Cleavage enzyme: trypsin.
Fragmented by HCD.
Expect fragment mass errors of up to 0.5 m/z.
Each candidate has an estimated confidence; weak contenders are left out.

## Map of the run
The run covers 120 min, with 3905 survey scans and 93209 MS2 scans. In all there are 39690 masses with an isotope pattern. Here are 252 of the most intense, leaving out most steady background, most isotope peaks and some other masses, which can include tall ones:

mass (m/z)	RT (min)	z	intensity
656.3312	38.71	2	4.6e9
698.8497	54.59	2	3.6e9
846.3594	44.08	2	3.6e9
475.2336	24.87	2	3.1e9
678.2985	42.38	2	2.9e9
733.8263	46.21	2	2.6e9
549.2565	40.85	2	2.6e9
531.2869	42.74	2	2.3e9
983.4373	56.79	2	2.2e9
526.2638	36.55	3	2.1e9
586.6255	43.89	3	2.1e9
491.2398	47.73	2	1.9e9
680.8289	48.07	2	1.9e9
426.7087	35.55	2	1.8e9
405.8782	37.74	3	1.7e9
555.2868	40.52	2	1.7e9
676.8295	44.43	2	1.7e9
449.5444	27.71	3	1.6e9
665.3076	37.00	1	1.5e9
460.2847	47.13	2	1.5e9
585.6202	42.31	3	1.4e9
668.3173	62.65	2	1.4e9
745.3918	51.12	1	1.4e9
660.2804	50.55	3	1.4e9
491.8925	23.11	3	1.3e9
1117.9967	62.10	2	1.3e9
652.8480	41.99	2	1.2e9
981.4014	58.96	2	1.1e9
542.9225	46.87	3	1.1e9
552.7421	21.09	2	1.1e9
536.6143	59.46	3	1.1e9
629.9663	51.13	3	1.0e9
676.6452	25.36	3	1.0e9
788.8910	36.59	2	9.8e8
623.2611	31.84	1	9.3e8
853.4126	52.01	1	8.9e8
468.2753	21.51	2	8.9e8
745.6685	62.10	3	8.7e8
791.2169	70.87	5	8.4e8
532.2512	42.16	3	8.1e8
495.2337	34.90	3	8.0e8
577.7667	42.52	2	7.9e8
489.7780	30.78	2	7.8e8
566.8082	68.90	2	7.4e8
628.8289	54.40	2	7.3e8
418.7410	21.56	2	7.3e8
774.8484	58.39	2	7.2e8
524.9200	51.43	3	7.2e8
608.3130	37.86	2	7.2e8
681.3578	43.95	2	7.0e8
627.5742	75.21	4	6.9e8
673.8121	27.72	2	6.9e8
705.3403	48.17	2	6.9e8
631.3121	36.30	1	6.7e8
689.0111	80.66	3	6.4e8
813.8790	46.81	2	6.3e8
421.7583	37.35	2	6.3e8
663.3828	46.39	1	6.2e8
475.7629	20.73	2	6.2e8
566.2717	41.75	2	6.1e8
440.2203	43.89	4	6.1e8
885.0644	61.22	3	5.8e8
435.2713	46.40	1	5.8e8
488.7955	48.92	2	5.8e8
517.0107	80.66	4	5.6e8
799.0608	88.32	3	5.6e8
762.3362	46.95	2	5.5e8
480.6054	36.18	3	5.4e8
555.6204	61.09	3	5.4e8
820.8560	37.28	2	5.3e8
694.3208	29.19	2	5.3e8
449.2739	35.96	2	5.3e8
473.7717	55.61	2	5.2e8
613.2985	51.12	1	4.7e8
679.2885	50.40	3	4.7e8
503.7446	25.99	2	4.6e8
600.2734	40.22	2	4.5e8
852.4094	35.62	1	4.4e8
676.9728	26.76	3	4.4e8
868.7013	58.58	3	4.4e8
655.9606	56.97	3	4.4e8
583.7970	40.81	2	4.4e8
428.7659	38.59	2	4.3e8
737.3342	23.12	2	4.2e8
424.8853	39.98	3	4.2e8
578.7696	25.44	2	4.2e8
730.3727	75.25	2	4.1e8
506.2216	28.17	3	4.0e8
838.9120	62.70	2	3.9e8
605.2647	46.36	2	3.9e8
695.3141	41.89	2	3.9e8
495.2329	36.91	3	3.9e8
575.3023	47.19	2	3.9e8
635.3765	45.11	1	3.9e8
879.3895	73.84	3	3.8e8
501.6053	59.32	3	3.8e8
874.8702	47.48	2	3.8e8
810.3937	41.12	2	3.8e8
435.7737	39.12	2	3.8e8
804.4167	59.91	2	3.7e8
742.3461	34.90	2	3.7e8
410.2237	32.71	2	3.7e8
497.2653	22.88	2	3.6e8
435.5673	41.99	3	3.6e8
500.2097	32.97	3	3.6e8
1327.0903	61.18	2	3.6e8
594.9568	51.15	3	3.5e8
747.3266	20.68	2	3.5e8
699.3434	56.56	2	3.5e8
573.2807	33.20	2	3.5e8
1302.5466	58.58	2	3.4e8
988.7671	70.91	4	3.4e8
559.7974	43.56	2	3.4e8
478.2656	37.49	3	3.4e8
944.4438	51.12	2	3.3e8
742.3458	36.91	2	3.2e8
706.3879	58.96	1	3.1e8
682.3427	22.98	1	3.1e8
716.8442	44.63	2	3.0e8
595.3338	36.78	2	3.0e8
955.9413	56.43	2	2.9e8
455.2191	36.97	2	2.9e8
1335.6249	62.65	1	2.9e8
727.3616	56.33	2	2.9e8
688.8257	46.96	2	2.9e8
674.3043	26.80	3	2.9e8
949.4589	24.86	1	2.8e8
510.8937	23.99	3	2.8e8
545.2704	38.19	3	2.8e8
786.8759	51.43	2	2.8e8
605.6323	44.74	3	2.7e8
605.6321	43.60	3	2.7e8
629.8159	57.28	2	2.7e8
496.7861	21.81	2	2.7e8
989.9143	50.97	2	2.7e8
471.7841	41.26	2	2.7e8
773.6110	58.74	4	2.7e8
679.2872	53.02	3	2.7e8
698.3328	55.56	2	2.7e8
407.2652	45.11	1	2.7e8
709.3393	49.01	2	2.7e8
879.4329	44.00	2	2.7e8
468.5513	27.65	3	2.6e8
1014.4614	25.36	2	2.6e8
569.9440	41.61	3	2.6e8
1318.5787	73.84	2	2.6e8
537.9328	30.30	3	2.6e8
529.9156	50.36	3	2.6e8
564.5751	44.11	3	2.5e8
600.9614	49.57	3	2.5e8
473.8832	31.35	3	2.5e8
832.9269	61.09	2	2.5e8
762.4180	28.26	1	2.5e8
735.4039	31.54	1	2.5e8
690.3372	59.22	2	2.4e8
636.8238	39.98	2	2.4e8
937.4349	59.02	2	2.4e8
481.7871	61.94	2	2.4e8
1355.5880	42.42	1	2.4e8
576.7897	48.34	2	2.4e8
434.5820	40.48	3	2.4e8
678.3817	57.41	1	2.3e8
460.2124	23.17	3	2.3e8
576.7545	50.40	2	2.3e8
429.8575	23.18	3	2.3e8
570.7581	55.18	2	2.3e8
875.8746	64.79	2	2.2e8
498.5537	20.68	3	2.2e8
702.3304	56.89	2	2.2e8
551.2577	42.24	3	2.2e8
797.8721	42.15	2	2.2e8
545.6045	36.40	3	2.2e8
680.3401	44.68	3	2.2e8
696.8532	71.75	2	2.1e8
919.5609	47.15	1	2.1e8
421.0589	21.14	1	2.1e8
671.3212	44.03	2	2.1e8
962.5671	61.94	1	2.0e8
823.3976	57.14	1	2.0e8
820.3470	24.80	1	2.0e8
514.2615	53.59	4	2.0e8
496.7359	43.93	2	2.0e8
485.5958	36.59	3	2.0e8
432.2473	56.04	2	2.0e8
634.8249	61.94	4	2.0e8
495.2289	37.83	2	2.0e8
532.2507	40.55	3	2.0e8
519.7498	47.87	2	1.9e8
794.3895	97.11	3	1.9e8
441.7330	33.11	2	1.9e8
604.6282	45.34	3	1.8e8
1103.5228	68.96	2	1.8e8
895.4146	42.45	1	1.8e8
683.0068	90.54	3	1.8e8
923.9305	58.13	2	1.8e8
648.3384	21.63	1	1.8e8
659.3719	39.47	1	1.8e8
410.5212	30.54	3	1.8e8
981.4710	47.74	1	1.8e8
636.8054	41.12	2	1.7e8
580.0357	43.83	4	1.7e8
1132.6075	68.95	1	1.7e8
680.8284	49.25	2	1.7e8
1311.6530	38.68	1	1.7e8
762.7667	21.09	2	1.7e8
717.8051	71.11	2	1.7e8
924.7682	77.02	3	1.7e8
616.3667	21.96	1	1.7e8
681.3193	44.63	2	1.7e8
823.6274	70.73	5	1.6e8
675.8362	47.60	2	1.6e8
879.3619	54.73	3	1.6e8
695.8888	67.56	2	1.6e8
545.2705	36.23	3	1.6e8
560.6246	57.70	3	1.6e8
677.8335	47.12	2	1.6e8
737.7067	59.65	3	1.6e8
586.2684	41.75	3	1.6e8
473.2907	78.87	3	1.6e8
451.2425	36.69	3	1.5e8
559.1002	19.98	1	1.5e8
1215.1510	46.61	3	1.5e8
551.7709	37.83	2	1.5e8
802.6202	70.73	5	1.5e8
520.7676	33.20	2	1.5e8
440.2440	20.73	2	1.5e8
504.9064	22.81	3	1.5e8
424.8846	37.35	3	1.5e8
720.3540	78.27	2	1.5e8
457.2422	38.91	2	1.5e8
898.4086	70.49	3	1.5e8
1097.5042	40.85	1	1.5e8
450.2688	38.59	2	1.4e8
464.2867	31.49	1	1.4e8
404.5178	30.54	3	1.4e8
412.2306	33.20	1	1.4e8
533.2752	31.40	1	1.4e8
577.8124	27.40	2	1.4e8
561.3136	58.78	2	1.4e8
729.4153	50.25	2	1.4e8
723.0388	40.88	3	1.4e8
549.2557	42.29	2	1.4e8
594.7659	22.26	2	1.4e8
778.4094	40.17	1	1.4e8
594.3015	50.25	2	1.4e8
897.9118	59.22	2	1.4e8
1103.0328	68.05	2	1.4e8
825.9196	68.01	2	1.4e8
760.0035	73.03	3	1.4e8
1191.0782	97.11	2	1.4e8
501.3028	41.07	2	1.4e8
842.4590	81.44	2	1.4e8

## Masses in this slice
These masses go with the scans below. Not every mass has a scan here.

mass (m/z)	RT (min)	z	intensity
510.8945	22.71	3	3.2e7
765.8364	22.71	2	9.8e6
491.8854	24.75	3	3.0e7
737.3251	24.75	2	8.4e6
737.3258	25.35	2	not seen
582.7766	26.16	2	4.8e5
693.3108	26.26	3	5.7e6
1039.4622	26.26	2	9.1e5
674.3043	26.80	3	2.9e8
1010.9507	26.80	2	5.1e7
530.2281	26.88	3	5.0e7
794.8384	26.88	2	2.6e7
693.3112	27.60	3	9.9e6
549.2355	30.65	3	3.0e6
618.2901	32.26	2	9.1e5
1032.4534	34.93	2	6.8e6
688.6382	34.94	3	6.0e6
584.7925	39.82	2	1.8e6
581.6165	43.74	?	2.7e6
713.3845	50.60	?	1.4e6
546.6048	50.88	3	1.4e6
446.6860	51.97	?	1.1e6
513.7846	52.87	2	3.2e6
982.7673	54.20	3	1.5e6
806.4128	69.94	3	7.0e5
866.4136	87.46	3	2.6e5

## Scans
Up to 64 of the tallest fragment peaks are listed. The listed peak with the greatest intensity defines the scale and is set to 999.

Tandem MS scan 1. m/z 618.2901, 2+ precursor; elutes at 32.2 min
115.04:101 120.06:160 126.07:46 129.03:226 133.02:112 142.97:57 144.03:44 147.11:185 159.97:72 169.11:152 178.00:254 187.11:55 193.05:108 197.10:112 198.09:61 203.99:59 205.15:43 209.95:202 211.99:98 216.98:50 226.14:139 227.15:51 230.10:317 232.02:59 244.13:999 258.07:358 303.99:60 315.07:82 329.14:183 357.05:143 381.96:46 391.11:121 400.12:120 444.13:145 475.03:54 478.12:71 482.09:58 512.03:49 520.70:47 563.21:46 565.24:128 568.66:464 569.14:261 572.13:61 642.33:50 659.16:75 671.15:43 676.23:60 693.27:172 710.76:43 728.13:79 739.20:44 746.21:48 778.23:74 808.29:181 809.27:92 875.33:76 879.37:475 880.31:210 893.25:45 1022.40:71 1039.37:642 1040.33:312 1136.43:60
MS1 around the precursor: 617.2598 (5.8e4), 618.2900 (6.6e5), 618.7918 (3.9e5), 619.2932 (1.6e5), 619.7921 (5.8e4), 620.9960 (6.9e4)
Match: VPC(cam)ADQSSFPK
Match confidence: 0.99
Interpreted peaks:
244.13  y2
1039.37  y9
879.37  y8
568.66  y10++
1040.33  y9 isotope
129.03  y1-H2O
880.31  y8 isotope
147.11  y1
329.14  a3
808.29  y7
693.27  y6
120.06  immonium F
169.11  a2
357.05  b3
226.14  y2-H2O
565.24  y5
391.11  y3
400.12  a4
197.10  b2
809.27  y7 isotope
1022.40  y9-NH3
478.12  y4
1136.43  y10
676.23  y6-NH3
671.15  b6

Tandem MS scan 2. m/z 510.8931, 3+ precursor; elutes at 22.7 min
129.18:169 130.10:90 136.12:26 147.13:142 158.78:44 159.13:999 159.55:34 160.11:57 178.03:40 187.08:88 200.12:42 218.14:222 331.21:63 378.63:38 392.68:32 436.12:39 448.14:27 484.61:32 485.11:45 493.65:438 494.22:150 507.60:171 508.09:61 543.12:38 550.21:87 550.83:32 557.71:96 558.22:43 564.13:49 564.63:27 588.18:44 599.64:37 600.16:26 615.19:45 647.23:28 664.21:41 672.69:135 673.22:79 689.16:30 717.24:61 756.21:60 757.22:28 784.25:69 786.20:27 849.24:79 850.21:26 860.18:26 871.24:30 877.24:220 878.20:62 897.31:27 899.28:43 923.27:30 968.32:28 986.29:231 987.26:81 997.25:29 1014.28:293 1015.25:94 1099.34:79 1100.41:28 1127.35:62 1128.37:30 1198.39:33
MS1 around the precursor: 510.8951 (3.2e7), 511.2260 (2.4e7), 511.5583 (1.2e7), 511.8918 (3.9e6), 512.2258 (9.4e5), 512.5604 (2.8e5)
Match: SVDDYH(cam)EC(cam)HLAK
Match confidence: 0.45
Next best: SVDDYHEC(cam)H(cam)LAK - 0.15; SVDDYHE(cam)C(cam)HLAK - 0.05
Localization is not certain.
Interpreted peaks (top candidate):
159.13  a2
218.14  y2
129.18  y1-H2O
147.13  y1
672.69  y10++
557.71  y8++
187.08  b2
331.21  y3
615.19  y9++
136.12  immonium Y

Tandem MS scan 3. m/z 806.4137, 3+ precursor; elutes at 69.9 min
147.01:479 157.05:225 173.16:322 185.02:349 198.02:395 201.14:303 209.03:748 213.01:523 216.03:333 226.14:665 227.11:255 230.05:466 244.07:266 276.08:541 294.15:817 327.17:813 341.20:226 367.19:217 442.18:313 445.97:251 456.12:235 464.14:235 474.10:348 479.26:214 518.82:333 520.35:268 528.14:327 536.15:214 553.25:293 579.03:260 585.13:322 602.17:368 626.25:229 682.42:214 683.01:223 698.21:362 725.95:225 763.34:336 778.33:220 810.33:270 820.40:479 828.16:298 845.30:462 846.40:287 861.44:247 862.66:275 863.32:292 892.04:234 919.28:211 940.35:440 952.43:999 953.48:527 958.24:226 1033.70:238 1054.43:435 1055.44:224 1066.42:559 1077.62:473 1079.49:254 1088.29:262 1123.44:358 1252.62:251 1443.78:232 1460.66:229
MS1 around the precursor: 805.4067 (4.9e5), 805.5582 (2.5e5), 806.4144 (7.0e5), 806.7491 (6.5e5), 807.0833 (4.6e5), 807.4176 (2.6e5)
Match: unknown

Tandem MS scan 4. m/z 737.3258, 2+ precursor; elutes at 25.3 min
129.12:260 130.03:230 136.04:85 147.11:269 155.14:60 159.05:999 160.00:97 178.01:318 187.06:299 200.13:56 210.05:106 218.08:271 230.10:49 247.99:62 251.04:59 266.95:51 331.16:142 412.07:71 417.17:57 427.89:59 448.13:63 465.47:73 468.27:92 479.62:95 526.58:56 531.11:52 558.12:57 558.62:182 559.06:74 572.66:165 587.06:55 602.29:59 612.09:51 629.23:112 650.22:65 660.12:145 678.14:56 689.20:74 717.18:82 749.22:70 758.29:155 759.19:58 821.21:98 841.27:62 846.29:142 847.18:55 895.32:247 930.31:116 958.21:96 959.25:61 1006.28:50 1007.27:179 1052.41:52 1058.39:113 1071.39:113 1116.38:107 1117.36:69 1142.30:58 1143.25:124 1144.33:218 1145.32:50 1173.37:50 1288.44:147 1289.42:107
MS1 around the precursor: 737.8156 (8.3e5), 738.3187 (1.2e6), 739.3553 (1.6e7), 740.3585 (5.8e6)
Match: SVDDYHEC(cam)HLAK
Match confidence: 0.99
Interpreted peaks:
159.05  a2
187.06  b2
218.08  y2
147.11  y1
129.12  y1-H2O
846.29  b7
331.16  y3
1143.25  b9
468.27  y4
136.04  immonium Y
717.18  b6
689.20  a6
417.17  b4
200.13  y2-H2O
847.18  b7 isotope
1006.28  b8

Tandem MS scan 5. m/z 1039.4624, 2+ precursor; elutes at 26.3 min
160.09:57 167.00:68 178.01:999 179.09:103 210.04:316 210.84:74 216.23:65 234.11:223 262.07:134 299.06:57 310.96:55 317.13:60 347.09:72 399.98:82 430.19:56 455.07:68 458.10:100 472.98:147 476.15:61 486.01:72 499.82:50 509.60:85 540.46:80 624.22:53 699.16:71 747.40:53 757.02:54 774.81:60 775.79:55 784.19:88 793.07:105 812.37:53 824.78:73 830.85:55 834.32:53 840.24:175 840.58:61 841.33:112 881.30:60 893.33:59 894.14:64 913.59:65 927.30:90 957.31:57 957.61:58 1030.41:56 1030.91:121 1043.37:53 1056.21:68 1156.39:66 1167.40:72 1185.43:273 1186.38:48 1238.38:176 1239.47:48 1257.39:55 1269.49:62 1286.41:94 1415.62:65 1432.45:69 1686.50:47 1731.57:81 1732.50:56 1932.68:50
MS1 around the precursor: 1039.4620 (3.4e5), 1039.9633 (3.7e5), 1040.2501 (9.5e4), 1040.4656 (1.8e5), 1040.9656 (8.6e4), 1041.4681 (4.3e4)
Match: TSQLTDH(cam)SEETNSDELSK
Match confidence: 0.85
Next best: TSQLTD(cam)HSEETNSDELSK - 0.05
Localization is not certain.
Interpreted peaks (top candidate):
1185.43  b10
234.11  y2
1238.38  y11
840.24  b7
458.10  y4-H2O
1286.41  b11
927.30  b8
1731.57  b15
824.78  y14++
347.09  y3
1167.40  b10-H2O
1432.45  y12
1056.21  b9
1415.62  y12-NH3
1269.49  b11-NH3
476.15  y4
317.13  b3
881.30  y15++
893.33  y8
299.06  b3-H2O
1030.41  p-H2O++
1732.50  b15 isotope
430.19  b4
812.37  a7
1239.47  y11 isotope
1186.38  b10 isotope

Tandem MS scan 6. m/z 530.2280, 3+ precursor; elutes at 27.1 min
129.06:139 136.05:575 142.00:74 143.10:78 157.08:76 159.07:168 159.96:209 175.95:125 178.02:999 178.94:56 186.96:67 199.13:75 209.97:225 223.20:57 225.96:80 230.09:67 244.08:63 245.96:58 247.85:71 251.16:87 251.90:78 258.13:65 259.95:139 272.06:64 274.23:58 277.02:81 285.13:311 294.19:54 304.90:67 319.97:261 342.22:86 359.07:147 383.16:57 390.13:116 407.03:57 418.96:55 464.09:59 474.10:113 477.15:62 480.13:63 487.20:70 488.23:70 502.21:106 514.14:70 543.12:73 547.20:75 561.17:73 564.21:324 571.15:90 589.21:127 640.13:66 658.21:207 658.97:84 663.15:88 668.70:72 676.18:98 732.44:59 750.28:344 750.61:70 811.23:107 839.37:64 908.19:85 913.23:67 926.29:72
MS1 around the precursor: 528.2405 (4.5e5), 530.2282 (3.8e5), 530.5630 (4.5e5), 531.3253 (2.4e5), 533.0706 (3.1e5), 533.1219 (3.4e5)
Match: HFGC(cam)SSYSVSSNEK
Match confidence: 0.99
Interpreted peaks:
136.05  immonium Y
750.28  y7
564.21  y5
285.13  b2
658.21  b6-H2O
129.06  y1-H2O
589.21  b5
390.13  y3
474.10  a4
502.21  b4
676.18  b6
571.15  b5-H2O
663.15  y6
342.22  b3
143.10  b2++
547.20  y5-NH3
561.17  a5
926.29  b8
258.13  y2-H2O
839.37  b7
477.15  y4

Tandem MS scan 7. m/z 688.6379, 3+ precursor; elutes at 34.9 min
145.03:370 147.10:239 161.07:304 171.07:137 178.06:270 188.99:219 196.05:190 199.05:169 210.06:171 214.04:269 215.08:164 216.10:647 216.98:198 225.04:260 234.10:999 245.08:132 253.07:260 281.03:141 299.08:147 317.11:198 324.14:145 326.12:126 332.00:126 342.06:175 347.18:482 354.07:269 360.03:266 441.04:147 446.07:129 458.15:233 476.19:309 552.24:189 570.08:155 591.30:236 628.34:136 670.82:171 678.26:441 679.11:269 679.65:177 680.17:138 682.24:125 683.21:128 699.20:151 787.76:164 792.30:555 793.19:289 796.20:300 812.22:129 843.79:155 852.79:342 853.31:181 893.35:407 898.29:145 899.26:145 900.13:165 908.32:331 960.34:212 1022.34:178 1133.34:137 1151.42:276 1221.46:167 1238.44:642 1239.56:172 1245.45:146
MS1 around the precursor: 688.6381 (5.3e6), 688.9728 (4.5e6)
Against scan 5, the neutral mass is about 14.02 Da lighter. The peaks in common include that scan's y2, y3, y4, y8 and y11.
Match: (carb)-TSQLTDHSEETNSDELSK
Match confidence: 0.85
Interpreted peaks:
234.10  y2
216.10  y2-H2O
1238.44  y11
792.30  y7
347.18  y3
678.26  y6
893.35  y8
145.03  b1
852.79  y15++
476.19  y4
796.20  y14++
793.19  y7 isotope
1151.42  y10
214.04  b2-H2O
360.03  b3
147.10  y1
591.30  y5
458.15  y4-H2O
960.34  y17++
1022.34  y9
342.06  b3-H2O
1239.56  y11 isotope
1221.46  y11-NH3
332.00  a3

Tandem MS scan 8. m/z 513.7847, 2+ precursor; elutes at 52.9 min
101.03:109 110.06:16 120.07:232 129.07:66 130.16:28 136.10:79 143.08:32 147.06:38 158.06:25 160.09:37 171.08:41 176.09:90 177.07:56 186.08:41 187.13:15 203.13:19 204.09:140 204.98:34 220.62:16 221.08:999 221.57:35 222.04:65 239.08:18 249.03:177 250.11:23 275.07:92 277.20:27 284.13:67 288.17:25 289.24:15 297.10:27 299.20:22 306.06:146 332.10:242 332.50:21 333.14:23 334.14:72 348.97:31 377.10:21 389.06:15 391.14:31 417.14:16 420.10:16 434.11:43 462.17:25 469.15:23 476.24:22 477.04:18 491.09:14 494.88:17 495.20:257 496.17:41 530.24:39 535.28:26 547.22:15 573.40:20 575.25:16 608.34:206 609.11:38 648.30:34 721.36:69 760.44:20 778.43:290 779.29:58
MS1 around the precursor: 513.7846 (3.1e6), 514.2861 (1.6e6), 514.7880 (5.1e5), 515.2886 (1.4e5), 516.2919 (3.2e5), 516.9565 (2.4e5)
Match: TFGILYGAGK
Match confidence: 0.99
Interpreted peaks:
221.08  a2
778.43  y8
495.20  y5
332.10  y4
120.07  immonium F
608.34  y6
249.03  b2
306.06  b3
204.09  y2
275.07  y3
136.10  immonium Y
721.36  y7
129.07  y1-H2O
779.29  y8 isotope
186.08  y2-H2O
496.17  y5 isotope
147.06  y1
391.14  a4
288.17  b3-H2O

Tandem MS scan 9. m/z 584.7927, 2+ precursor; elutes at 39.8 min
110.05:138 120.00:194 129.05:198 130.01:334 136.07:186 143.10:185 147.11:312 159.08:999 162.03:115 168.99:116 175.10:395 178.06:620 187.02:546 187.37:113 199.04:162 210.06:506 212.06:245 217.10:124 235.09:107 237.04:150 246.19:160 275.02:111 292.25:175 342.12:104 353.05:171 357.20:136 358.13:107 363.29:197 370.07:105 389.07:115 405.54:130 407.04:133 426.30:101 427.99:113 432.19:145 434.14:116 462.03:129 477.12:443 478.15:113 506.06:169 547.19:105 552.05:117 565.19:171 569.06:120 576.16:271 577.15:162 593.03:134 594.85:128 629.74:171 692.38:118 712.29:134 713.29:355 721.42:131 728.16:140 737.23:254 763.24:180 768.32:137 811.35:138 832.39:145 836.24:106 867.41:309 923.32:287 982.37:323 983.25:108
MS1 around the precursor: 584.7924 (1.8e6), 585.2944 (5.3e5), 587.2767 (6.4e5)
Match: SVDGPHVAC(cam)VK
Match confidence: 0.99
Interpreted peaks:
159.08  a2
187.02  b2
477.12  y4
713.29  y6
130.01  y1-NH3
982.37  y9
147.11  y1
867.41  y8
923.32  b9
129.05  y1-H2O
763.24  b8
246.19  y2
110.05  immonium H
357.20  y6++
692.38  b7
434.14  y8++
168.99  b2-H2O
389.07  y3-NH3
478.15  y4 isotope
983.25  y9 isotope

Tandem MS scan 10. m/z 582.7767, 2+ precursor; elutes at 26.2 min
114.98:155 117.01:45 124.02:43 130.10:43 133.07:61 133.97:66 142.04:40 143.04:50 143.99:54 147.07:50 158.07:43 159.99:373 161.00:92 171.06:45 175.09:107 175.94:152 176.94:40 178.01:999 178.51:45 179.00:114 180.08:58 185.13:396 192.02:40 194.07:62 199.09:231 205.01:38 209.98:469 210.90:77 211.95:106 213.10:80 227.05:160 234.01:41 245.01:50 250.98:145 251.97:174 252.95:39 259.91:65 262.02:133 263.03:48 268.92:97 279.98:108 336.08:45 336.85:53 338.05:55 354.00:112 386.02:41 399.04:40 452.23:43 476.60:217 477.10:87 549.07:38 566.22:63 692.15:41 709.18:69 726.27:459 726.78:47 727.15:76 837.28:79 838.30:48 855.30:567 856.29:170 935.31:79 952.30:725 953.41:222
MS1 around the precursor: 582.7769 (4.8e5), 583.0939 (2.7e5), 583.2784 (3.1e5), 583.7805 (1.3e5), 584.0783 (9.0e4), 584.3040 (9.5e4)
Match: IVPEC(cam)NNYR
Match confidence: 0.99
Interpreted peaks:
952.30  y7
855.30  y6
726.27  y5
185.13  a2
953.41  y7 isotope
476.60  y7++
856.29  y6 isotope
175.09  y1
837.28  y6-H2O
935.31  y7-NH3
709.18  y5-NH3
566.22  y4
338.05  y2
158.07  y1-NH3
452.23  y3

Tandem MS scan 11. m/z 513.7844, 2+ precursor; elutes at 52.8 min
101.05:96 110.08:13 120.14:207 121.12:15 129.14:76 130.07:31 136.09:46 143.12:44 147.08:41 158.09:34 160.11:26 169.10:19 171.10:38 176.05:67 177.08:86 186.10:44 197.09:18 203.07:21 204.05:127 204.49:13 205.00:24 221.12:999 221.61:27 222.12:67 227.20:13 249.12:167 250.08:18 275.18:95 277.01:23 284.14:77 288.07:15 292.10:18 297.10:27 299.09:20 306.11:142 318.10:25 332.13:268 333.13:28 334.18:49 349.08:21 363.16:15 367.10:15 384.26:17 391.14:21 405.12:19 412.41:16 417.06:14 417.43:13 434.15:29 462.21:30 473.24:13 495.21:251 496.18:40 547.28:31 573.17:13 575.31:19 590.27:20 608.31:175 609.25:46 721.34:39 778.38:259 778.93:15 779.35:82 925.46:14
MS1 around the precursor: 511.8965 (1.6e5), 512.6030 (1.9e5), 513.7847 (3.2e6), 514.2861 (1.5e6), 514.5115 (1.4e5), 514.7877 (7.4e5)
Same precursor as scan 8 and at about the same time. The peaks in common include that scan's y1, y2, y3, y4, y5, y6, y7 and y8.
Match: TFGILYGAGK
Match confidence: 0.99
Interpreted peaks:
221.12  a2
332.13  y4
778.38  y8
495.21  y5
120.14  immonium F
608.31  y6
249.12  b2
306.11  b3
204.05  y2
275.18  y3
129.14  y1-H2O
609.25  y6 isotope
136.09  immonium Y
186.10  y2-H2O
147.08  y1
496.18  y5 isotope
721.34  y7
391.14  a4

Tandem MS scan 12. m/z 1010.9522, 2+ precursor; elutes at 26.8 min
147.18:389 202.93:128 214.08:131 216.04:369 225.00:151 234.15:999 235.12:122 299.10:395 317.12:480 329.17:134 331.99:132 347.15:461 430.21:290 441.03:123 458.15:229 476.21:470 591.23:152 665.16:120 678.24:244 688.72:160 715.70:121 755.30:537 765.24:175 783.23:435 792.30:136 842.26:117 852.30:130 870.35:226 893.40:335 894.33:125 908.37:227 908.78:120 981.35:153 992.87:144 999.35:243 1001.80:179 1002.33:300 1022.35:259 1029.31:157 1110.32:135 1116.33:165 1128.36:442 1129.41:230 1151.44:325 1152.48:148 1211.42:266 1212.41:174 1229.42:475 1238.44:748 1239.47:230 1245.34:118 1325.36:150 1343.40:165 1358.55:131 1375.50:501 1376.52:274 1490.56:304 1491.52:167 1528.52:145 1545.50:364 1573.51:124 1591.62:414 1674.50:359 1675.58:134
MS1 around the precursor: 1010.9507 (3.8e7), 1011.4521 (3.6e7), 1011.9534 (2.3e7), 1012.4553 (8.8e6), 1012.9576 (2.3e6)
Compared with scan 5, this peptide measures about 57.02 Da lighter. Recurring here: that scan's b3, b4, y2, y3, y4, y8 and y11. Shifted by that mass: that scan's b7 to 783.23, b8 to 870.35, b9 to 999.35, b10 to 1128.36, b11 to 1229.42.
Match: TSQLTDHSEETNSDELSK
Match confidence: 0.99
Interpreted peaks:
234.15  y2
1238.44  y11
755.30  a7
1375.50  y12
317.12  b3
1229.42  b11
476.21  y4
347.15  y3
1128.36  b10
783.23  b7
1591.62  y14
299.10  b3-H2O
147.18  y1
216.04  y2-H2O
1545.50  b14
1674.50  b15
893.40  y8
1151.44  y10
1490.56  y13
1002.33  p-H2O++
430.21  b4
1376.52  y12 isotope
1211.42  b11-H2O
1022.35  y9
678.24  y6
999.35  b9
1129.41  b10 isotope
1239.47  y11 isotope
458.15  y4-H2O
870.35  b8
765.24  b7-H2O
1491.52  y13 isotope
1343.40  b12
688.72  y12++
981.35  b9-H2O
591.23  y5
1152.48  y10 isotope
1528.52  b14-NH3
792.30  y7
1110.32  b10-H2O
1675.58  b15 isotope
329.17  y3-H2O
1358.55  y12-NH3
852.30  b8-H2O
894.33  y8 isotope
1573.51  y14-H2O
715.70  b13++
842.26  a8

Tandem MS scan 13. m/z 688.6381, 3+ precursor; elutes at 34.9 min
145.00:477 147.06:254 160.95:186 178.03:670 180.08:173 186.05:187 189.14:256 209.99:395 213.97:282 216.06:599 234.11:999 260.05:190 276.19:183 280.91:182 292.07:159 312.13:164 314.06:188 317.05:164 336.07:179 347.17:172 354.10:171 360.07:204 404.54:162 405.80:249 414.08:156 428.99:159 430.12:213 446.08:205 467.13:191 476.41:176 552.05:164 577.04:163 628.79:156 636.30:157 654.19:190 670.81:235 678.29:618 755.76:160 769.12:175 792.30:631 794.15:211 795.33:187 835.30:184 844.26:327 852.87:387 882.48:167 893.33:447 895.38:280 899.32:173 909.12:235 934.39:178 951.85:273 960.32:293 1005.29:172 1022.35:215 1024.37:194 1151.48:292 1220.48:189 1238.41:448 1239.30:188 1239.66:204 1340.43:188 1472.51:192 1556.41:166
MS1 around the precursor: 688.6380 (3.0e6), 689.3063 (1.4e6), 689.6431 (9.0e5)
Same precursor as scan 7 and at about the same time. Shared peaks include scan 7's y6, y7, y8, y9, y10, y11, y15++ and y17++.
Match: (carb)-TSQLTDHSEETNSDELSK
Match confidence: 0.80
Interpreted peaks:
234.11  y2
792.30  y7
678.29  y6
216.06  y2-H2O
145.00  b1
1238.41  y11
893.33  y8
852.87  y15++
960.32  y17++
1151.48  y10
213.97  b2-H2O
895.38  b8-H2O
147.06  y1
1022.35  y9
360.07  b3
1024.37  b9-H2O
1472.51  y13-H2O
1220.48  y11-H2O
1239.30  y11 isotope
347.17  y3

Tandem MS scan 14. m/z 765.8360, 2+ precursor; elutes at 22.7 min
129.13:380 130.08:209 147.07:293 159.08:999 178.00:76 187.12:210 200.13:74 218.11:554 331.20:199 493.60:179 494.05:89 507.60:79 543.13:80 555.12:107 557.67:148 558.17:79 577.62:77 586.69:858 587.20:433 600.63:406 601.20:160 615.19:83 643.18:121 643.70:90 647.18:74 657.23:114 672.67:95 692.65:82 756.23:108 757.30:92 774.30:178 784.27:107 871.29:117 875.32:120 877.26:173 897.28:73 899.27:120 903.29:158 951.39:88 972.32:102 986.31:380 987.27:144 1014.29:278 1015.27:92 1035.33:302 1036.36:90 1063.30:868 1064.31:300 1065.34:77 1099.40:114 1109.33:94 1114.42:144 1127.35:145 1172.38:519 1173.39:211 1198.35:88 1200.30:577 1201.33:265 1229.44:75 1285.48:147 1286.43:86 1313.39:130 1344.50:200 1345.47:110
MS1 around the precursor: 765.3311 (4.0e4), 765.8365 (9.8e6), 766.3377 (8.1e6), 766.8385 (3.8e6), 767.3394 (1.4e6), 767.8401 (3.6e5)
Against scan 4, this peptide measures about 57.02 Da heavier. Recurring here: that scan's b2, y1, y2 and y3. Shifted by that mass: that scan's b6 to 774.30, b7 to 903.29, b8 to 1063.30, b9 to 1200.30.
Match: SVDDYH(cam)EC(cam)HLAK
Match confidence: 0.75
Interpreted peaks:
159.08  a2
1063.30  b8
1200.30  b9
218.11  y2
600.63  b9++
129.13  y1-H2O
1064.31  b8 isotope
147.07  y1
1201.33  b9 isotope
187.12  b2
1344.50  y10
331.20  y3
774.30  b6
903.29  b7
557.67  y8++
1285.48  a10
1114.42  y8
1313.39  b10
875.32  a7
657.23  b10++
1345.47  y10 isotope
756.23  b6-H2O
672.67  y10++
951.39  y7
615.19  y9++
1229.44  y9
200.13  y2-H2O

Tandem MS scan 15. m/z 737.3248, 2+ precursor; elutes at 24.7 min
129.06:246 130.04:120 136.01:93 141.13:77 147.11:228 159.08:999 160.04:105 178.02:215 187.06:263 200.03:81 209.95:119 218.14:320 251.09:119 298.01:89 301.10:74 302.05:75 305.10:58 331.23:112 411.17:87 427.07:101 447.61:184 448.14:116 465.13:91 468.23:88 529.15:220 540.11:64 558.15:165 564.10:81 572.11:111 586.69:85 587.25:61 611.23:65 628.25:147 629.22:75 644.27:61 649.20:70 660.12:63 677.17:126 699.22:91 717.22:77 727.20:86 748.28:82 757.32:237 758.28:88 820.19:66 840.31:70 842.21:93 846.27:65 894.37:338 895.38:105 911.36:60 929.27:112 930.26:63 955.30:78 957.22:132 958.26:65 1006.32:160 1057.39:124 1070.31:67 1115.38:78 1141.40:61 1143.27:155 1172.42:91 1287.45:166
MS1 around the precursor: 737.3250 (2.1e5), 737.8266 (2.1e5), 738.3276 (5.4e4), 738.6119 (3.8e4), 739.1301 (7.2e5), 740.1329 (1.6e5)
The same precursor as scan 4. The peaks in common include scan 4's b6, b7, b8, b9, y1, y2, y3 and y4.
Match: SVDDYHEC(cam)HLAK
Match confidence: 0.99
Interpreted peaks:
159.08  a2
894.37  y7
218.14  y2
187.06  b2
129.06  y1-H2O
757.32  y6
147.11  y1
529.15  y8++
447.61  y7++
1287.45  y10
1006.32  b8
1143.27  b9
628.25  y5
1057.39  y8
331.23  y3
895.38  y7 isotope
136.01  immonium Y
1172.42  y9
699.22  b6-H2O
758.28  y6 isotope
468.23  y4
586.69  y9++
200.03  y2-H2O
1115.38  a9
717.22  b6
302.05  b3
629.22  y5 isotope
846.27  b7
611.23  y5-NH3
644.27  y10++

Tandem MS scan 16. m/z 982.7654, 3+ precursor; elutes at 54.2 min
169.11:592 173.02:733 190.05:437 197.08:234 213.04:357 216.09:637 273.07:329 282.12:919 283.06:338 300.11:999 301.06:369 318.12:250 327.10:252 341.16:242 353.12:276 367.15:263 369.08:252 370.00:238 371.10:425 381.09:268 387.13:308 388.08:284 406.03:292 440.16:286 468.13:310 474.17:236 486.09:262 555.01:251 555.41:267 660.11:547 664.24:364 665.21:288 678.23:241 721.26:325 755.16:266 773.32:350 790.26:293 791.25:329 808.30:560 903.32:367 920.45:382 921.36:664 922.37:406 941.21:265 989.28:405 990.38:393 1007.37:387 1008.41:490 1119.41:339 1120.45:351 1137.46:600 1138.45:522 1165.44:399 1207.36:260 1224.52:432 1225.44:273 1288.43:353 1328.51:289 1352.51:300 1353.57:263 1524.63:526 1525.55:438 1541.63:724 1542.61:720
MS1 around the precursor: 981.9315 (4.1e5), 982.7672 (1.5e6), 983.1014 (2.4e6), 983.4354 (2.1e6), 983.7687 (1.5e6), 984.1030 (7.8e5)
Match: SQGSSC(cam)ALESPDSVPVGIC(cam)HGSLSESQGN
Match confidence: 0.90
Interpreted peaks:
300.11  y3-H2O
1541.63  y15
1542.61  y15 isotope
216.09  b2
190.05  y2
1007.37  b10
920.45  b9
903.32  b9-NH3
1288.43  y12
773.32  b8-H2O
273.07  b3
791.25  b8
1328.51  y13-NH3 or y26-H2O++
1207.36  b24++
318.12  y3
678.23  b7

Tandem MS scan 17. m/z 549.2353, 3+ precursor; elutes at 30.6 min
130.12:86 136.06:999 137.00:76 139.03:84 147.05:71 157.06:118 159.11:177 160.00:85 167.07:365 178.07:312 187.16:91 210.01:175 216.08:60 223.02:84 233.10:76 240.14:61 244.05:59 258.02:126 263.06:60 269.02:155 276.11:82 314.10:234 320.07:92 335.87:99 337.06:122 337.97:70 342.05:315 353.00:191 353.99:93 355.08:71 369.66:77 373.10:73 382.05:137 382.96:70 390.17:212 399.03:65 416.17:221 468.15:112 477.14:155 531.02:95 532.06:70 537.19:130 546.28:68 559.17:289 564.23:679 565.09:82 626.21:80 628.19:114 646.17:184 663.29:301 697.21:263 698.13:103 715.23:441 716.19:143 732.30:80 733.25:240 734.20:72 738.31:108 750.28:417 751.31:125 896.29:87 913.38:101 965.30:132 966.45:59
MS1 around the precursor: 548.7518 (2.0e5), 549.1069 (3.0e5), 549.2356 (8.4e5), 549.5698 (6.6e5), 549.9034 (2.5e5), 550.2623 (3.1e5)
Match: H(cam)FGC(cam)SSYSVSSNEK
Match confidence: 0.45
Next best: (cam)-HFGC(cam)SSYSVSSNEK - 0.30
Localization is not certain.
Interpreted peaks (top candidate):
136.06  immonium Y
564.23  y5
715.23  b6-H2O
750.28  y7 or b13++
167.07  a1
342.05  b2
663.29  y6
559.17  b4
733.25  b6
314.10  a2
390.17  y3
646.17  b5
477.14  y4
716.19  b6-H2O isotope
965.30  b8-H2O
628.19  b5-H2O
913.38  y8
896.29  b7
565.09  y5 isotope
276.11  y2
732.30  y7-H2O
373.10  y3-NH3
734.20  b6 isotope
147.05  y1
546.28  y5-H2O
399.03  b3
966.45  b8-H2O isotope

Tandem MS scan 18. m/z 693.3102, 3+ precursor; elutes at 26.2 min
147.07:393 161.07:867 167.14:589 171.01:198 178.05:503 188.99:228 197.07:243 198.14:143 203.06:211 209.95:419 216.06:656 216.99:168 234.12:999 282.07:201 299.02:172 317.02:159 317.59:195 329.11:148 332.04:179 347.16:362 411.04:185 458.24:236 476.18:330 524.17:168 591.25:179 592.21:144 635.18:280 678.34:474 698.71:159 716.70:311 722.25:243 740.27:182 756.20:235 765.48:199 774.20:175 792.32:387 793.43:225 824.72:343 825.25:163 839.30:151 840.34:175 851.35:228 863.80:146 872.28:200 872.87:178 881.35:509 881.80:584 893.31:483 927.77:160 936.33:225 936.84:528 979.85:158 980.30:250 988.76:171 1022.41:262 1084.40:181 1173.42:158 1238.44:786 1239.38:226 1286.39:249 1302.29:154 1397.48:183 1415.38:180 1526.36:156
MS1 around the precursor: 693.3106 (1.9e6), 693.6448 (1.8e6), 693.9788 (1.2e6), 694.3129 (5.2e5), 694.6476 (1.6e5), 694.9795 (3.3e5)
Same neutral mass as scan 5, at another charge and at about the same time. The peaks in common include that scan's b7, b11, y2, y3, y4, y8, y11 and y14++.
Match: TSQLTDH(cam)SEETNSDELSK
Match confidence: 0.75
Next best: TSQLTD(cam)HSEETNSDELSK - 0.10
Localization is not certain.
Interpreted peaks (top candidate):
234.12  y2
161.07  a2
1238.44  y11
216.06  y2-H2O or b4++
881.80  y15++
893.31  y8
678.34  y6
147.07  y1
792.32  y7
347.16  y3
824.72  y14++
476.18  y4
716.70  y12++
635.18  b11-NH3++ or b11-H2O++
1022.41  y9
1286.39  b11
458.24  y4-H2O
188.99  b2
1239.38  y11 isotope
936.33  y16-H2O++
793.43  y7 isotope
765.48  y13-H2O++
171.01  b2-H2O
591.25  y5
774.20  y13++
840.34  b7
299.02  b3-H2O
988.76  y17++
317.02  b3
979.85  y17-H2O++
329.11  y3-H2O

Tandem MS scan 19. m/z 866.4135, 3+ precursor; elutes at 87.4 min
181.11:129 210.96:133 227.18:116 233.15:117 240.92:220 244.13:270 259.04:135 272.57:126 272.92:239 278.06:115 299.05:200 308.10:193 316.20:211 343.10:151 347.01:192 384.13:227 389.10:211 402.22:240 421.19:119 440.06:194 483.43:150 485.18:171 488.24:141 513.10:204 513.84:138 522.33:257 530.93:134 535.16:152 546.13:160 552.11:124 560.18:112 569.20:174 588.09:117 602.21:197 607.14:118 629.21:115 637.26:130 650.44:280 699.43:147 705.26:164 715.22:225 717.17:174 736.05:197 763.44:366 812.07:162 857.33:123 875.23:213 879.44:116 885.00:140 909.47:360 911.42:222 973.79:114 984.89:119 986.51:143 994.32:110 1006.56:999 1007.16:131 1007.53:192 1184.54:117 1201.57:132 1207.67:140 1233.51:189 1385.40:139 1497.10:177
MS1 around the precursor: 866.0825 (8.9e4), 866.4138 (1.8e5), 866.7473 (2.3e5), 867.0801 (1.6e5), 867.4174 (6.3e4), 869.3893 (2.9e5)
Match: C(pyrocam)EEEGEC(cam)PYQVNLPPLTIQLPK
Match confidence: 0.70
Interpreted peaks:
1006.56  y9
909.47  y8
244.13  y2
272.92  b2
513.10  b4-H2O
1233.51  y11
717.17  b6
485.18  y4
699.43  y6
530.93  b4
588.09  b5

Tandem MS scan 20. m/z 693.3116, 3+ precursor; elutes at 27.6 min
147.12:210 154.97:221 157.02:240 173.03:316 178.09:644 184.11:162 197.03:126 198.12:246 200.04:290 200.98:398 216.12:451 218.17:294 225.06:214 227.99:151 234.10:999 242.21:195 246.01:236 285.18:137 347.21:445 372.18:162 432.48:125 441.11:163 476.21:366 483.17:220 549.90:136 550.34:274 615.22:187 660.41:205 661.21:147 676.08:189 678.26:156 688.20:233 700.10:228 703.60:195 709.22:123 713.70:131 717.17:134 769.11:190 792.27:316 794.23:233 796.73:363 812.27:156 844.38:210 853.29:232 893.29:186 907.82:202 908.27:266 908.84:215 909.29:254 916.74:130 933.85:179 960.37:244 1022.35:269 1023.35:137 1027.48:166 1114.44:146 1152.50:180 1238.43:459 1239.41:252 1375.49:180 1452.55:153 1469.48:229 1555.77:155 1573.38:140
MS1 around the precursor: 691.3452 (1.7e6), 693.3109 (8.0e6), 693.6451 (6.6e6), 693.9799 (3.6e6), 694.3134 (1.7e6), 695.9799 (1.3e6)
The same neutral mass as scan 5, in a different charge state. A modification may sit on another residue here, which would move the fragments between the two sites. Shared peaks include scan 5's y2, y3, y4, y8 and y11.
Match: (cam)-TSQLTDHSEETNSDELSK
Match confidence: 0.80
Interpreted peaks:
234.10  y2
1238.43  y11
347.21  y3
476.21  y4
796.73  y14++
792.27  y7
1022.35  y9
1239.41  y11 isotope
960.37  y17++
246.01  b2
688.20  y12++
853.29  y15++
1469.48  b13-H2O
147.12  y1
907.82  y16-H2O++
893.29  y8
1375.49  y12
812.27  a7
678.26  y6
227.99  b2-H2O
1023.35  y9 isotope
916.74  y16++

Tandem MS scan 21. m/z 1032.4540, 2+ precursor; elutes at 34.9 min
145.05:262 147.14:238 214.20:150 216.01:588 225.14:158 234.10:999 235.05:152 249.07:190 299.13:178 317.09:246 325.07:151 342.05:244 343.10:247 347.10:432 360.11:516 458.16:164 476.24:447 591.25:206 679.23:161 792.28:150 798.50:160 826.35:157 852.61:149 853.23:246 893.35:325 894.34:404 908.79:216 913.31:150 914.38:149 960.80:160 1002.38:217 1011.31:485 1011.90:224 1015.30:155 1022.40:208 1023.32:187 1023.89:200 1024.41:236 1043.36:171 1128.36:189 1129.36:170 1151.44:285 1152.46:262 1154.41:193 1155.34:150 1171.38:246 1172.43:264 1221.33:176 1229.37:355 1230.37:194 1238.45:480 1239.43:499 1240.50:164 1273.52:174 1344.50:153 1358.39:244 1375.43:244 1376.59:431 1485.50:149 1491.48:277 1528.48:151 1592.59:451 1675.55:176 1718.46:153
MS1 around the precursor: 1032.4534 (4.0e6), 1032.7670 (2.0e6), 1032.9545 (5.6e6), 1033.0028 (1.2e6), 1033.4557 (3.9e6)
The same neutral mass as scan 7, at another charge and at about the same time. The peaks in common include that scan's y3, y4, y5, y7, y8, y9, y10 and y11.
Match: (carb)-TSQLTDHSEETNSDELSK
Match confidence: 0.85
Interpreted peaks:
234.10  y2
360.11  b3
1238.45  y11
476.24  y4
347.10  y3
893.35  y8
1151.44  y10
1152.46  y10 isotope
145.05  b1
343.10  b3-NH3
1171.38  b10
342.05  b3-H2O
1375.43  y12
147.14  y1
1024.41  b9-H2O
1022.40  y9
591.25  y5
1154.41  b10-NH3
458.16  y4-H2O
679.23  y12-H2O++
826.35  b7
792.28  y7
1155.34  b10-NH3 isotope
913.31  b8

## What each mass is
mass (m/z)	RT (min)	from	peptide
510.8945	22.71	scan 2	SVDDYH(cam)EC(cam)HLAK (only a guess)
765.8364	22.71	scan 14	SVDDYH(cam)EC(cam)HLAK (uncertain)
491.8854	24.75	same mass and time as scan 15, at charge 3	SVDDYHEC(cam)HLAK
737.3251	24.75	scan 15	SVDDYHEC(cam)HLAK
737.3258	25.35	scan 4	SVDDYHEC(cam)HLAK
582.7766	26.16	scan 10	IVPEC(cam)NNYR
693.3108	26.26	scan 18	TSQLTDH(cam)SEETNSDELSK (site uncertain)
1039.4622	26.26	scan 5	TSQLTDH(cam)SEETNSDELSK (site uncertain)
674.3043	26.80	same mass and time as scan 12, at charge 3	TSQLTDHSEETNSDELSK
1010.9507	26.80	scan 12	TSQLTDHSEETNSDELSK
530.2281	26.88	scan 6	HFGC(cam)SSYSVSSNEK
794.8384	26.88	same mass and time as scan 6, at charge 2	HFGC(cam)SSYSVSSNEK
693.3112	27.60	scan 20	(cam)-TSQLTDHSEETNSDELSK (uncertain)
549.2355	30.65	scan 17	H(cam)FGC(cam)SSYSVSSNEK (only a guess)
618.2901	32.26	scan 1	VPC(cam)ADQSSFPK
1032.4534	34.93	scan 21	(carb)-TSQLTDHSEETNSDELSK
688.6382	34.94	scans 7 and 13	(carb)-TSQLTDHSEETNSDELSK
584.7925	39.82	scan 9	SVDGPHVAC(cam)VK
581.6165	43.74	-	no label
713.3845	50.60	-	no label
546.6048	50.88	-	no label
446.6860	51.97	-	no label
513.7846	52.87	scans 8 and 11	TFGILYGAGK
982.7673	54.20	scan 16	SQGSSC(cam)ALESPDSVPVGIC(cam)HGSLSESQGN
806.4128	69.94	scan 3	no label
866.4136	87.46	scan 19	C(pyrocam)EEEGEC(cam)PYQVNLPPLTIQLPK (uncertain)